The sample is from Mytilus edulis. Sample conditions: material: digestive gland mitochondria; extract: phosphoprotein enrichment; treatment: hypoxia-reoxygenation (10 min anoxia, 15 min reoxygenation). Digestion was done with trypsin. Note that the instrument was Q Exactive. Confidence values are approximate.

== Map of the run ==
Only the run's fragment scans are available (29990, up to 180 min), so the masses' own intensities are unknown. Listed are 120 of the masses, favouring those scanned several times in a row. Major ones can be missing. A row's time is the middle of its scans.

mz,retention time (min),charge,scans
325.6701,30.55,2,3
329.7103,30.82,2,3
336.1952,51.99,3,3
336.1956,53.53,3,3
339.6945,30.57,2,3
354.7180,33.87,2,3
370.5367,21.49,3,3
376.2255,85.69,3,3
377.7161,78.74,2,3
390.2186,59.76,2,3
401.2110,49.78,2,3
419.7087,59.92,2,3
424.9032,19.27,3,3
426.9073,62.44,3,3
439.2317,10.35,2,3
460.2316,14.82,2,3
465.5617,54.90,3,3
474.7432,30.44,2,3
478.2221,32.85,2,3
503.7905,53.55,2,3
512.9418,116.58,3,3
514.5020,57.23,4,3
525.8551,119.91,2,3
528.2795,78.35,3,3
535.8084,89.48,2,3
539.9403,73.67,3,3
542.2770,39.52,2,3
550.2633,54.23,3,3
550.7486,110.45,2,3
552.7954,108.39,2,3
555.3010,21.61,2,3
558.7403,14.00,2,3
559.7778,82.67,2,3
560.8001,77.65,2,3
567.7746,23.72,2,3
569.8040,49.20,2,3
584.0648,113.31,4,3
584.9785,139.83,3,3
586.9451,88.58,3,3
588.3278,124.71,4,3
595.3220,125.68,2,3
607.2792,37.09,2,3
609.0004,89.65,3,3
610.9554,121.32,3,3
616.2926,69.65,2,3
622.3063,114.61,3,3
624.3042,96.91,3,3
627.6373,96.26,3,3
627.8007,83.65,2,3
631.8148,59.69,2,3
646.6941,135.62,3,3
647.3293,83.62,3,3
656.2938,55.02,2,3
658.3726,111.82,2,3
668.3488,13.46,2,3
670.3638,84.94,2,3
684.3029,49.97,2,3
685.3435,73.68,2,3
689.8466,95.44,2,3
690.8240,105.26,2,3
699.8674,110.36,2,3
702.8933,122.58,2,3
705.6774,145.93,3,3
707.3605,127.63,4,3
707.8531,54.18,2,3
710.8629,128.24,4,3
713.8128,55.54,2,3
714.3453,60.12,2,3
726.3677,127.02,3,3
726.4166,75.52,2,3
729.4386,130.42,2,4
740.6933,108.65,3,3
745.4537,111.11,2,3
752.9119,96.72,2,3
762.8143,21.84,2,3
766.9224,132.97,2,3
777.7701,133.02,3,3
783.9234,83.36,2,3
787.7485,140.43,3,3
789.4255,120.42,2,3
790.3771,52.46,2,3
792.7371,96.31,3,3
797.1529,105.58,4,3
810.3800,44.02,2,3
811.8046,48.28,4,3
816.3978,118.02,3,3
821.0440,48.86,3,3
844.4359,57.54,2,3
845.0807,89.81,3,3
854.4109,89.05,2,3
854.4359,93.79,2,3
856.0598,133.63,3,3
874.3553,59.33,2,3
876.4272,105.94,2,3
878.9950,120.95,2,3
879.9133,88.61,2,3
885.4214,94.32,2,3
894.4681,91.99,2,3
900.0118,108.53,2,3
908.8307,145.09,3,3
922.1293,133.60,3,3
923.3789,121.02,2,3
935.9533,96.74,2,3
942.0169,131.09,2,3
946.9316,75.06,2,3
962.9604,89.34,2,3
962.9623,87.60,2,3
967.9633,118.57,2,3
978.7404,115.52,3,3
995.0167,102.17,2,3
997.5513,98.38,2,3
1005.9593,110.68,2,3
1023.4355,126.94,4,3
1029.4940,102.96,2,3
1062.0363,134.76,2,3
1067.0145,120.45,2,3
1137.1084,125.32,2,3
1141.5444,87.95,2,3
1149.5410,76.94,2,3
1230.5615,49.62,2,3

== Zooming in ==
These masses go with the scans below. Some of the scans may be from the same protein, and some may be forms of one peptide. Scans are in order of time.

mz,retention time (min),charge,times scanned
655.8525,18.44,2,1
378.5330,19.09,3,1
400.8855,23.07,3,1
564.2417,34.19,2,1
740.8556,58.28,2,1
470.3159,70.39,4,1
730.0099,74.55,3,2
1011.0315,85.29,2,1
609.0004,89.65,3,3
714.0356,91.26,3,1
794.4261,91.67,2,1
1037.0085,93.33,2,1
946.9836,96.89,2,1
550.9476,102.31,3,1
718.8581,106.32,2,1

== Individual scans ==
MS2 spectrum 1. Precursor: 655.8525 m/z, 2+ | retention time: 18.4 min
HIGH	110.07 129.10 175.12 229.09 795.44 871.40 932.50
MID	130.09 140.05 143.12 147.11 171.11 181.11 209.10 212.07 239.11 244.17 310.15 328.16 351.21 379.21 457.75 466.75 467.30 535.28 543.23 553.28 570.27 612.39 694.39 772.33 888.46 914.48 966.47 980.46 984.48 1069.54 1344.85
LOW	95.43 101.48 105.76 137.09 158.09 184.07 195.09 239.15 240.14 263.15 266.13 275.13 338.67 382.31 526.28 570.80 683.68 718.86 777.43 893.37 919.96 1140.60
Marked peaks: 110.07 (imm H) | 143.12 (a2) | 158.09 (y1-NH3) | 171.11 (b2) | 175.12 (y1) | 181.11 (internal-AH-CO) | 209.10 (internal-AH) | 239.11 (internal-HT) | 275.13 (internal-HH) | 351.21 (a4) | 379.21 (b4) | 457.75 (y8-H2O²⁺) | 466.75 (y8²⁺) | 526.28 (y9-H2O²⁺) | 535.28 (y9²⁺) | 570.80 (y10²⁺) | 694.39 (y6) | 777.43 (y7-H2O) | 795.44 (y7) | 914.48 (y8-H2O) | 932.50 (y8) | 1069.54 (y9) | 1140.60 (y10)
Proposed sequence: AVAHHTTASFIR
Probability: 0.99

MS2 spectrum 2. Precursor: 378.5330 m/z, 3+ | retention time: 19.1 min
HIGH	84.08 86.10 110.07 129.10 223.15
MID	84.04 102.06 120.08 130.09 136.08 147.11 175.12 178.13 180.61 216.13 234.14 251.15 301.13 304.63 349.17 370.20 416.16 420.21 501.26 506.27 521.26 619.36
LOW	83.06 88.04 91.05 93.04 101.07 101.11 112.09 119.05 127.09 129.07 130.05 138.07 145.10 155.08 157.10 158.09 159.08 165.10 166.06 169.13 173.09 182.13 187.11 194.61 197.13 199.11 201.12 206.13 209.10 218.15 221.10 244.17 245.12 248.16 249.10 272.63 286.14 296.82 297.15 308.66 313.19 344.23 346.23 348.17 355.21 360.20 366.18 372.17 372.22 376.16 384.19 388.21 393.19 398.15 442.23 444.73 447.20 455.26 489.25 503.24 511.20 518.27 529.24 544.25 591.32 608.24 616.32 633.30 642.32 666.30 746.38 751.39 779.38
Marked peaks: 84.08 (imm K-NH3) | 86.10 (imm L/I) | 88.04 (imm D) | 101.11 (imm K) | 110.07 (imm H) | 129.10 (y1-H2O) | 130.09 (y1-NH3) | 136.08 (imm Y) | 147.11 (y1) | 194.61 (b3²⁺) | 201.12 (y2-NH3) | 209.10 (internal-HA) | 218.15 (y2) | 223.15 (a2) | 251.15 (b2) | 301.13 (internal-YH) | 308.66 (b5²⁺) | 355.21 (y3) | 366.18 (internal-HLD) | 370.20 (b3-H2O) | 372.17 (internal-YHA) | 388.21 (b3) | 416.16 (internal-DYH) | 442.23 (y7²⁺) | 518.27 (y4) | 616.32 (b5) | 633.30 (y5) | 746.38 (y6) | 751.39 (a6) | 779.38 (b6)
Proposed sequence: HIHLDYHAK
Probability: 0.99

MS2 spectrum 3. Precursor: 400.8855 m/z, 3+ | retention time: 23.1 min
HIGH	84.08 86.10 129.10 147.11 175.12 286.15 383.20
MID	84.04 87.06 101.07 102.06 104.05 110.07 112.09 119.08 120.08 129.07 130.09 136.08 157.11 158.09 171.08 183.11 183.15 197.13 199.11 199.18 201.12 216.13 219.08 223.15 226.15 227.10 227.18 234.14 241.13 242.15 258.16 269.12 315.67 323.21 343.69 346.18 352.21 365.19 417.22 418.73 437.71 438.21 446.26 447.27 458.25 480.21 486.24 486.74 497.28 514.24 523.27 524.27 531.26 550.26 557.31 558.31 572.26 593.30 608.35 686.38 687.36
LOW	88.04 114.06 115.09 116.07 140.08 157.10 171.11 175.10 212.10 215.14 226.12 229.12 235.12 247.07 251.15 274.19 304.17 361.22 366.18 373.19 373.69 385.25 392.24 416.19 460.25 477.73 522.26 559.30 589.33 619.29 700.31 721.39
Marked peaks: 84.04 (imm E-H2O) | 84.08 (imm K-NH3) | 86.10 (imm L/I) | 88.04 (imm D) | 102.06 (imm E) | 104.05 (imm M) | 112.09 (imm R-NH3) | 129.10 (y1-H2O) | 130.09 (y1-NH3) | 147.11 (y1) | 216.13 (y2-H2O) | 234.14 (y2) | 258.16 (a2) | 269.12 (b2-NH3) | 286.15 (b2) | 323.21 (internal-PPK) | 352.21 (b6-H2O²⁺) | 361.22 (b6²⁺) | 365.19 (y3) | 366.18 (b3-NH3) | 383.20 (b3) | 418.73 (b7²⁺) | 458.25 (y8²⁺) | 480.21 (y4) | 593.30 (y5) | 608.35 (b5) | 721.39 (y6)
Proposed sequence: REPPKIDMSK
Probability: 0.99

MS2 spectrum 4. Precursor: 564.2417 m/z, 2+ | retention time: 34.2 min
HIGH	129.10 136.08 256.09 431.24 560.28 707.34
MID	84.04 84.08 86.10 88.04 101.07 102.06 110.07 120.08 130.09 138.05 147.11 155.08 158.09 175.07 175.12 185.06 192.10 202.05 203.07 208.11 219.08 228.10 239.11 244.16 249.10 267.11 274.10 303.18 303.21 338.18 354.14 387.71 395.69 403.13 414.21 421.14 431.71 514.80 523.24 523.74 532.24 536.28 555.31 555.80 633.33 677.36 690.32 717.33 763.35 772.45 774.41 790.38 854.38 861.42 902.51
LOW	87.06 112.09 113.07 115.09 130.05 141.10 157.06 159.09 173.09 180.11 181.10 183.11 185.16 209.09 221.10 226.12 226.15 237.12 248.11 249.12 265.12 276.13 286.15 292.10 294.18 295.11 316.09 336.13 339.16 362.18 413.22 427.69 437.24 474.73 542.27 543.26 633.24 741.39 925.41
Marked peaks: 84.04 (imm E-H2O) | 88.04 (a1) | 101.07 (imm Q) | 102.06 (imm E) | 112.09 (imm R-NH3) | 120.08 (imm F) | 158.09 (y1-NH3) | 175.07 (a2) | 175.12 (y1) | 185.06 (b2-H2O) | 203.07 (b2) | 219.08 (internal-AM[Oxidation]) | 256.09 (b3-H2O) | 267.11 (internal-M[Oxidation]F-CO) | 274.10 (b3) | 286.15 (y3-NH3) | 295.11 (internal-M[Oxidation]F) | 303.18 (y3) | 395.69 (y7-CH4SO²⁺) | 403.13 (b4-H2O) | 413.22 (y4-H2O) | 414.21 (y4-NH3) | 421.14 (b4) | 427.69 (y7²⁺) | 431.24 (y4) | 532.24 (prec-CH4SO²⁺) | 542.27 (y5-H2O) | 543.26 (y5-NH3) | 560.28 (y5) | 690.32 (y6-NH3) | 707.34 (y6) | 790.38 (y7-CH4SO) | 854.38 (y7) | 861.42 (y8-CH4SO) | 925.41 (y8)
Proposed sequence: DSAM[Oxidation]FEQGAR
Probability: 0.99

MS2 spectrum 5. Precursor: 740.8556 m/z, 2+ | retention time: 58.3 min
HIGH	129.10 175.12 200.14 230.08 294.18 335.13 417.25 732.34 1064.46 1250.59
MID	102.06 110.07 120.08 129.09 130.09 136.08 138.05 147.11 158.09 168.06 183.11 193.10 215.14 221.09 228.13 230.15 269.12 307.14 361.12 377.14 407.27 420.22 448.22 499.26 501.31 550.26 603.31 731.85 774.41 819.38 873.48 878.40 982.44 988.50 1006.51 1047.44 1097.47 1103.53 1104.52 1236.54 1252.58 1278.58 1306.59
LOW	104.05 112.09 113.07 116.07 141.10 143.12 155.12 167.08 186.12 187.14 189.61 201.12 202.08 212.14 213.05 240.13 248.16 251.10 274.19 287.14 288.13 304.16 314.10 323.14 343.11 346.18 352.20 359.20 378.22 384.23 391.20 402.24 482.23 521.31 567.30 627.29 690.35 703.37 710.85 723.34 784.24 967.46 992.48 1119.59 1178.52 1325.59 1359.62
Marked peaks: 102.06 (imm E) | 112.09 (imm R-NH3) | 136.08 (imm Y) | 158.09 (y1-NH3) | 175.12 (y1) | 200.14 (a2) | 228.13 (b2) | 287.14 (y2-NH3) | 304.16 (y2) | 384.23 (b3) | 417.25 (y3) | 499.26 (b4) | 603.31 (y5) | 627.29 (y10²⁺) | 731.85 (prec-H2O²⁺) | 819.38 (y7) | 878.40 (b7) | 982.44 (y8) | 1047.44 (b9-NH3) | 1064.46 (b9) | 1097.47 (y9) | 1236.54 (y10-NH3) | 1306.59 (b11)
Proposed sequence: NIRDYSEADLER
Probability: 0.99
Further peaks fit a co-eluting peptide: TKFDDVASDQVVR, charge 2, m/z 740.38; its peaks: 230.15 (b2) | 274.19 (y2) | 501.31 (y4) | 703.37 (y6) | 774.41 (y7) | 873.48 (y8) | 988.50 (y9) | 1103.53 (y10) | 1250.59 (y11)

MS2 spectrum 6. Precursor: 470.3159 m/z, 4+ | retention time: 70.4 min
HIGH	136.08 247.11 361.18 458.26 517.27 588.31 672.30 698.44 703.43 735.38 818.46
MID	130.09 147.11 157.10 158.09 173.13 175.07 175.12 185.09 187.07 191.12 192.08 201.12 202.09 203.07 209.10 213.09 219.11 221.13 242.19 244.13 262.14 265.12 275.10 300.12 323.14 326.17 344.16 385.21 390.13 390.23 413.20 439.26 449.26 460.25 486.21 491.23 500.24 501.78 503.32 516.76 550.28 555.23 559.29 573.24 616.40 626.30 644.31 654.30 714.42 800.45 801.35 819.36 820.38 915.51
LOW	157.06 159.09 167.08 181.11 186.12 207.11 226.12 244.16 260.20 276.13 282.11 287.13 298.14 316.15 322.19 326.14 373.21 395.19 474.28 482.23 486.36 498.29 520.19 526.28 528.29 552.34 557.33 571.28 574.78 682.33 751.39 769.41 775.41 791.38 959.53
Marked peaks: no ion series assigned
Proposed sequence: unassigned

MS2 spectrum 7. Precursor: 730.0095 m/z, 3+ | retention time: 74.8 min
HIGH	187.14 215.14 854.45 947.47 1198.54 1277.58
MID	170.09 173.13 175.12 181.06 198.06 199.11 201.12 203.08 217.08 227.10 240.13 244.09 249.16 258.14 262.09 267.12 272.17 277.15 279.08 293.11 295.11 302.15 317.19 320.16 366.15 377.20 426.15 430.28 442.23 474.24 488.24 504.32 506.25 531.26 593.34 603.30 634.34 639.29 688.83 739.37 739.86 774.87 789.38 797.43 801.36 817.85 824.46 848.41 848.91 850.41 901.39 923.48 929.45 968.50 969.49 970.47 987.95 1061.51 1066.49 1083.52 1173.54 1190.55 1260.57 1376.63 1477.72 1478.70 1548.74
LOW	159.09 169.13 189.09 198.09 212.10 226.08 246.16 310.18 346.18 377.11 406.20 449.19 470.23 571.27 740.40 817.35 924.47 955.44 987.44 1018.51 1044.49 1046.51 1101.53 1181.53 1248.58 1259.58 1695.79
Marked peaks: 173.13 (internal-TV-CO) | 187.14 (a2) | 189.09 (internal-SE-CO) | 201.12 (internal-TV) | 212.10 (internal-NP) | 215.14 (b2) | 217.08 (internal-SE) | 226.08 (internal-EN-H2O) | 244.09 (internal-EN) | 258.14 (y2-H2O) | 267.12 (internal-M[Oxidation]F-CO) | 279.08 (internal-MM[Oxidation]) | 295.11 (internal-M[Oxidation]F) | 302.15 (internal-FAT-H2O) | 320.16 (internal-FAT) | 346.18 (b3) | 366.15 (internal-M[Oxidation]FA) | 377.20 (y3) | 426.15 (internal-MM[Oxidation]F) | 442.23 (internal-PSEK) | 474.24 (y8²⁺) | 488.24 (y4-H2O) | 506.25 (y4) | 531.26 (y9²⁺) | 634.34 (y5) | 639.29 (y11²⁺) | 688.83 (y12²⁺) | 739.37 (y13²⁺) | 774.87 (y14²⁺) | 848.41 (y15²⁺) | 848.91 (y15²⁺ iso1) | 850.41 (y7) | 929.45 (y8-H2O) | 947.47 (y8) | 955.44 (y17-CH4SO²⁺) | 987.44 (y17²⁺) | 987.95 (y17²⁺ iso1) | 1044.49 (y9-NH3) | 1061.51 (y9) | 1173.54 (y10-NH3) | 1190.55 (y10) | 1259.58 (y11-H2O) | 1260.57 (y11-NH3) | 1277.58 (y11) | 1376.63 (y12) | 1477.72 (y13) | 1548.74 (y14) | 1695.79 (y15)
Proposed sequence: TLMM[Oxidation]FATVSENPSEKETEK
Probability: 0.95
Other candidates: TLM[Oxidation]MFATVSENPSEKETEK - 0.05
The site of the modification is ambiguous.

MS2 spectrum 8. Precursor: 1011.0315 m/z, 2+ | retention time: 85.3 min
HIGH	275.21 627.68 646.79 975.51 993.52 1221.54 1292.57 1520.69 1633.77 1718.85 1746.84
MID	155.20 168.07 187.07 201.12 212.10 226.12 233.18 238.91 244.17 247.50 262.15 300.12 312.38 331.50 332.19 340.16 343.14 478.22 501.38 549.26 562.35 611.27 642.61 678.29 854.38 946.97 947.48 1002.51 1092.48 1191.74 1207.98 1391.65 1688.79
Marked peaks: 275.21 (y2) | 501.38 (y4) | 611.27 (b10²⁺) | 646.79 (b11²⁺) | 678.29 (b5) | 1002.51 (prec-NH3²⁺) | 1092.48 (b9) | 1221.54 (b10) | 1292.57 (b11) | 1391.65 (b12) | 1520.69 (b13) | 1633.77 (b14) | 1718.85 (a15) | 1746.84 (b15)
Proposed sequence: NYREDITEAEAVELLKK
Probability: 0.99

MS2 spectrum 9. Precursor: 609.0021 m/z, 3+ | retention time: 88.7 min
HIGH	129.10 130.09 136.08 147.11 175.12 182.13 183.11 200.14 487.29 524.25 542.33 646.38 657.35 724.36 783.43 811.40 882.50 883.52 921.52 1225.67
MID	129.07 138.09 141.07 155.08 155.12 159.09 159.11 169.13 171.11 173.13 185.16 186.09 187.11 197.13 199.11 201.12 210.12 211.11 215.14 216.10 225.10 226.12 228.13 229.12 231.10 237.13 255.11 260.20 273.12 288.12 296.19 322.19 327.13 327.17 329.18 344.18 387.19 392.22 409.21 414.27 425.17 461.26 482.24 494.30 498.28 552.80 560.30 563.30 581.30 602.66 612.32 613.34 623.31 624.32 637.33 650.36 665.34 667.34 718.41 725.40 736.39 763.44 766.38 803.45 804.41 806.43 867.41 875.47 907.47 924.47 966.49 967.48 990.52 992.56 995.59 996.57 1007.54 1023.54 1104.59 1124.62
Marked peaks: no ion series assigned
Proposed sequence: none found

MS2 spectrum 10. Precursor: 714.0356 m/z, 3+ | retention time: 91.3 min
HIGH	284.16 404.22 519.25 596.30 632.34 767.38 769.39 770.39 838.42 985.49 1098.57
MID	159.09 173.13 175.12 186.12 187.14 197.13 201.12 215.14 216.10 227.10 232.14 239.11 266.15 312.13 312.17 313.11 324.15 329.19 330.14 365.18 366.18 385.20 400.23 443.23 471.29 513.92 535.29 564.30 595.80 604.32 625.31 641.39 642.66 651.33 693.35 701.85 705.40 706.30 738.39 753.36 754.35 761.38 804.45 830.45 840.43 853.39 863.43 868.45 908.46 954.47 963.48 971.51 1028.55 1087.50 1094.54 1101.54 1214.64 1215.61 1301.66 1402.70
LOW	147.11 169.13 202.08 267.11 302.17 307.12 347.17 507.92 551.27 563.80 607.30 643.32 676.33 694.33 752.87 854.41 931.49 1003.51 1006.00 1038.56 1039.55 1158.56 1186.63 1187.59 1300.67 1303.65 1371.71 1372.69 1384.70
Marked peaks: 159.09 (imm W) | 173.13 (internal-SL-CO) | 175.12 (y1) | 187.14 (a2) | 197.13 (b2-H2O) | 201.12 (internal-SL) | 215.14 (b2) | 239.11 (internal-HT) | 284.16 (b3-H2O) | 302.17 (b3) | 324.15 (internal-WH) | 366.18 (internal-HID) | 385.20 (y6²⁺) | 404.22 (y3) | 519.25 (y4) | 551.27 (y9²⁺) | 632.34 (y5) | 642.66 (y16³⁺) | 651.33 (y11²⁺) | 693.35 (y12-NH3²⁺) | 701.85 (y12²⁺) | 738.39 (b6) | 761.38 (y13-H2O²⁺) | 769.39 (y6) | 770.39 (y13²⁺) | 840.43 (y7) | 854.41 (y14-H2O²⁺) | 863.43 (y14²⁺) | 908.46 (b8-H2O) | 954.47 (y8) | 963.48 (y16²⁺) | 1039.55 (b9) | 1101.54 (y9) | 1186.63 (b10) | 1214.64 (y10) | 1300.67 (b11) | 1301.66 (y11) | 1371.71 (b12) | 1384.70 (y12-H2O) | 1402.70 (y12)
Proposed sequence: ITSLWHTSLFNAHIDTQR
Probability: 0.99

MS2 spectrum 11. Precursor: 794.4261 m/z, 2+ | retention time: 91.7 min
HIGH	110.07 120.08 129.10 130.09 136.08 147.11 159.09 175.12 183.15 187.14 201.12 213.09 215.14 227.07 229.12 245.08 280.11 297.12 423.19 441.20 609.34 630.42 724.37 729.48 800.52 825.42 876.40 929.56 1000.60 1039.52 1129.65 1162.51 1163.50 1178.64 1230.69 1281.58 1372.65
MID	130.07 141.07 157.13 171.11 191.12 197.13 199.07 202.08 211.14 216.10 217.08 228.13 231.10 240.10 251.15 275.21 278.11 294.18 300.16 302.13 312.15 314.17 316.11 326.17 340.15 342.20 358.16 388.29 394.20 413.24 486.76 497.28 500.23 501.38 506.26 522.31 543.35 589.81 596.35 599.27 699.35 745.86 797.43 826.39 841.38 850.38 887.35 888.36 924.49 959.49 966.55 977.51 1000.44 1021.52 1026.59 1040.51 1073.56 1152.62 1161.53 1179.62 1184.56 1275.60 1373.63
Against scan 8, this peptide measures about 433.21 Da lighter. Shared peaks include that scan's y2 and y4. Moved by the same mass: that scan's b5 to 245.08 (b2 here).
Marked peaks: 129.10 (y1-H2O) | 130.09 (y1-NH3) | 147.11 (y1) | 217.08 (a2) | 227.07 (b2-H2O) | 245.08 (b2) | 275.21 (y2) | 300.16 (internal-EAV) | 302.13 (internal-TEA) | 340.15 (b3-H2O) | 342.20 (internal-VEL) | 358.16 (b3) | 388.29 (y3) | 413.24 (internal-AVEL) | 441.20 (b4-H2O) | 501.38 (y4) | 630.42 (y5) | 729.48 (y6) | 800.52 (y7) | 929.56 (y8) | 1000.60 (y9) | 1129.65 (y10) | 1230.69 (y11)
Proposed sequence: EDITEAEAVELLKK
Probability: 0.99

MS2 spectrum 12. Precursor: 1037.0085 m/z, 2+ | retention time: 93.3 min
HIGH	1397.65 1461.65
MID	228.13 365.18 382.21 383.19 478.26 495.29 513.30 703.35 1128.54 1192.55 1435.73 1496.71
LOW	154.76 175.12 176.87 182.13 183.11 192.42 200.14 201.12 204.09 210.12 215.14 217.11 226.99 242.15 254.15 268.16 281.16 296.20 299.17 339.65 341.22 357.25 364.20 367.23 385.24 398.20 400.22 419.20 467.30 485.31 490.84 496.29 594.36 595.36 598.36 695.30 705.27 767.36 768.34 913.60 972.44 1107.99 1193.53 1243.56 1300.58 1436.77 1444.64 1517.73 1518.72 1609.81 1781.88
Marked peaks: 175.12 (y1) | 200.14 (a2) | 210.12 (b2-H2O) | 228.13 (b2) | 254.15 (internal-VPG) | 281.16 (b3-H2O) | 299.17 (b3) | 367.23 (internal-LVPG) | 382.21 (b4-H2O) | 383.19 (b4-NH3) | 400.22 (b4) | 485.31 (a5) | 495.29 (b5-H2O) | 496.29 (b5-NH3) | 513.30 (b5) | 594.36 (b6-H2O) | 595.36 (b6-NH3) | 703.35 (y6-CH4SO) | 767.36 (y6) | 1128.54 (y11-CH4SO) | 1192.55 (y11) | 1243.56 (y12-CH4SO) | 1397.65 (y14-CH4SO) | 1444.64 (y14-NH3) | 1461.65 (y14) | 1496.71 (y15-CH4SO) | 1781.88 (y18-CH4SO)
Proposed sequence: QVATLVPGDGVGPDMM[Oxidation]NSLR
Probability: 0.50
Other candidates: QVATLVPGDGVGPDM[Oxidation]MNSLR - 0.40
The site of the modification is ambiguous.

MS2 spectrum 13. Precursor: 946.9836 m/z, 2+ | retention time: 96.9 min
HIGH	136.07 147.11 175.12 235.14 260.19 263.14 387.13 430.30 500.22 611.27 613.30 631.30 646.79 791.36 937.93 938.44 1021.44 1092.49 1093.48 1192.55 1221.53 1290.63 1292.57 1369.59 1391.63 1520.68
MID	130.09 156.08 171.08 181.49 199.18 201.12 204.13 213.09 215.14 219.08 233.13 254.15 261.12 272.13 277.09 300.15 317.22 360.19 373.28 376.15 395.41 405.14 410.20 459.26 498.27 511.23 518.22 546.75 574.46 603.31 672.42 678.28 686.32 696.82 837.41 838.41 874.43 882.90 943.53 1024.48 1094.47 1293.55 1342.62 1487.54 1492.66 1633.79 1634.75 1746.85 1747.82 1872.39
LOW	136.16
Compared with scan 8, the neutral mass is about 128.10 Da lighter. The peaks in common include that scan's b10, b10²⁺, b11, b11²⁺, b12, b13, b14 and b15. Shifted by that mass: scan 8's y2 to 147.11 (y1 here), y4 to 373.28 (y3 here).
Marked peaks: 130.09 (y1-NH3) | 136.07 (imm Y) | 147.11 (y1) | 215.14 (internal-IT) | 260.19 (y2) | 373.28 (y3) | 511.23 (b8²⁺) | 546.75 (b9²⁺) | 611.27 (b10²⁺) | 646.79 (b11²⁺) | 672.42 (y6) | 678.28 (b5) | 791.36 (b6) | 1021.44 (b8) | 1092.49 (b9) | 1221.53 (b10) | 1292.57 (b11) | 1391.63 (b12) | 1520.68 (b13) | 1633.79 (b14) | 1746.85 (b15)
Proposed sequence: NYREDITEAEAVELLK
Probability: 0.99

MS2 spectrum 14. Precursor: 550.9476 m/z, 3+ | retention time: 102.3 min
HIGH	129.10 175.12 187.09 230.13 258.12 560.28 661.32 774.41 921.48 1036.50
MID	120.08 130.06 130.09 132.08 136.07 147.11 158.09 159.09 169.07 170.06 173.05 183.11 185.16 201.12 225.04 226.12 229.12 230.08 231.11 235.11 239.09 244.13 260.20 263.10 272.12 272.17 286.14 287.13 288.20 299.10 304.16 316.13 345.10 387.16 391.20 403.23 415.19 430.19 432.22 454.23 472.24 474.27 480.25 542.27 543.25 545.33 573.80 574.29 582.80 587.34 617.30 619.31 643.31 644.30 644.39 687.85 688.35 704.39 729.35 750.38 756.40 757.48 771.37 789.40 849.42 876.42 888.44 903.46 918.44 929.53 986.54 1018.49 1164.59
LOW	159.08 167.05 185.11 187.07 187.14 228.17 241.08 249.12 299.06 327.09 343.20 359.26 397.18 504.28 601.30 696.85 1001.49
Marked peaks: 120.08 (imm F) | 158.09 (y1-NH3) | 159.09 (imm W) | 175.12 (y1) | 201.12 (internal-EV-CO) | 228.17 (internal-VK) | 229.12 (internal-EV) | 230.13 (a2) | 235.11 (internal-DF-CO) | 244.13 (internal-KD) | 258.12 (b2) | 263.10 (internal-DF) | 287.13 (y2-NH3) | 304.16 (y2) | 316.13 (internal-WE) | 343.20 (internal-VKD) | 387.16 (b3) | 391.20 (internal-KDF) | 415.19 (y3-NH3) | 432.22 (y3) | 472.24 (internal-EVKD) | 504.28 (internal-KDFL) | 542.27 (y4-H2O) | 543.25 (y4-NH3) | 560.28 (y4) | 573.80 (y9-H2O²⁺) | 574.29 (y9-NH3²⁺) | 582.80 (y9²⁺) | 601.30 (b10-NH3²⁺) | 643.31 (y5-H2O) | 644.30 (y5-NH3) | 661.32 (y5) | 687.85 (y11-H2O²⁺) | 688.35 (y11-H2O²⁺ iso1) | 696.85 (y11²⁺) | 756.40 (y6-H2O) | 774.41 (y6) | 876.42 (b7) | 903.46 (y7-H2O) | 921.48 (y7) | 1018.49 (y8-H2O) | 1036.50 (y8) | 1164.59 (y9)
Proposed sequence: AWEVKDFLTQQER selected as M+1
Probability: 0.99

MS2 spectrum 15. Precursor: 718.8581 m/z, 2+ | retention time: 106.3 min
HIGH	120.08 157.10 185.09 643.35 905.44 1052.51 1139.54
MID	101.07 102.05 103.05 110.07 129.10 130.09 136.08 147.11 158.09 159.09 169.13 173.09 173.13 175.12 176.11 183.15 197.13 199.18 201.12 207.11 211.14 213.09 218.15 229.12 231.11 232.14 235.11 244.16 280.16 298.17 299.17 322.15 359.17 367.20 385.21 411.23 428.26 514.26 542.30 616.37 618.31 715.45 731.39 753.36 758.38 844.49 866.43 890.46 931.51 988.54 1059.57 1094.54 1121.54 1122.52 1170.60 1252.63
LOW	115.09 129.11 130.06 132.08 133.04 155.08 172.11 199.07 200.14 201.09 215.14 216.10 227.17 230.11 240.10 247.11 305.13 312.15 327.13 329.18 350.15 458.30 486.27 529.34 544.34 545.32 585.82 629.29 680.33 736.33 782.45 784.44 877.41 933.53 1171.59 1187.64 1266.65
Marked peaks: no ion series assigned
Proposed sequence: unknown

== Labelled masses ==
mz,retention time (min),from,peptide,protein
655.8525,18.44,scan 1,AVAHHTTASFIR,26S proteasome regulatory subunit 6B (A0A8S3R7C5)
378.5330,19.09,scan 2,HIHLDYHAK,"Isocitrate dehydrogenase [NAD] subunit, mitochondrial (A0A8S3Q4Y3)"
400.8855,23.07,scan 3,REPPKIDMSK,"LRP chaperone MESD,LDLR chaperone boca (A0A8S3SQF4)"
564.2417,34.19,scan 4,DSAM[Oxidation]FEQGAR,"Isocitrate dehydrogenase [NAD] subunit, mitochondrial (A0A8S3Q4Y3)"
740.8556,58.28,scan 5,NIRDYSEADLER,"LRP chaperone MESD,LDLR chaperone boca (A0A8S3SQF4)"
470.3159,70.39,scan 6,unknown,-
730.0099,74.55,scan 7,TLMM[Oxidation]FATVSENPSEKETEK (site uncertain),"LRP chaperone MESD,LDLR chaperone boca (A0A8S3SQF4)"
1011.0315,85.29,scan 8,NYREDITEAEAVELLKK,Proteasome subunit beta (A0A8S3UC60)
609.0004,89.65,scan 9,unknown,-
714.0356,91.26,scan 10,ITSLWHTSLFNAHIDTQR,"LRP chaperone MESD,LDLR chaperone boca (A0A8S3SQF4)"
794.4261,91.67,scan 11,EDITEAEAVELLKK,Proteasome subunit beta (A0A8S3UC60)
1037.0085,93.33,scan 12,QVATLVPGDGVGPDMM[Oxidation]NSLR (site uncertain),"Isocitrate dehydrogenase [NAD] subunit, mitochondrial (A0A8S3Q4Y3)"
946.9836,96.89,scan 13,NYREDITEAEAVELLK,Proteasome subunit beta (A0A8S3UC60)
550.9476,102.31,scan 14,AWEVKDFLTQQER selected as M+1,"LRP chaperone MESD,LDLR chaperone boca (A0A8S3SQF4)"
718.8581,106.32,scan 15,unknown,-

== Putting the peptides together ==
- Scans 2, 4 and 12: 3 peptides of Isocitrate dehydrogenase [NAD] subunit, mitochondrial (MEDL_6289, A0A8S3Q4Y3). These scans cover residues 51-70, 301-310 and 337-345 of its 385 residues.
- Scans 3, 5, 7, 10 and 14: 5 peptides of LRP chaperone MESD,LDLR chaperone boca (MEDL_36422, A0A8S3SQF4). These scans cover residues 46-57, 80-89, 107-143 and 161-173 of its 240 residues.
- Scans 8, 11 and 13: 3 peptides of Proteasome subunit beta (MEDL_53670, A0A8S3UC60). These scans cover residues 146-162 of its 201 residues.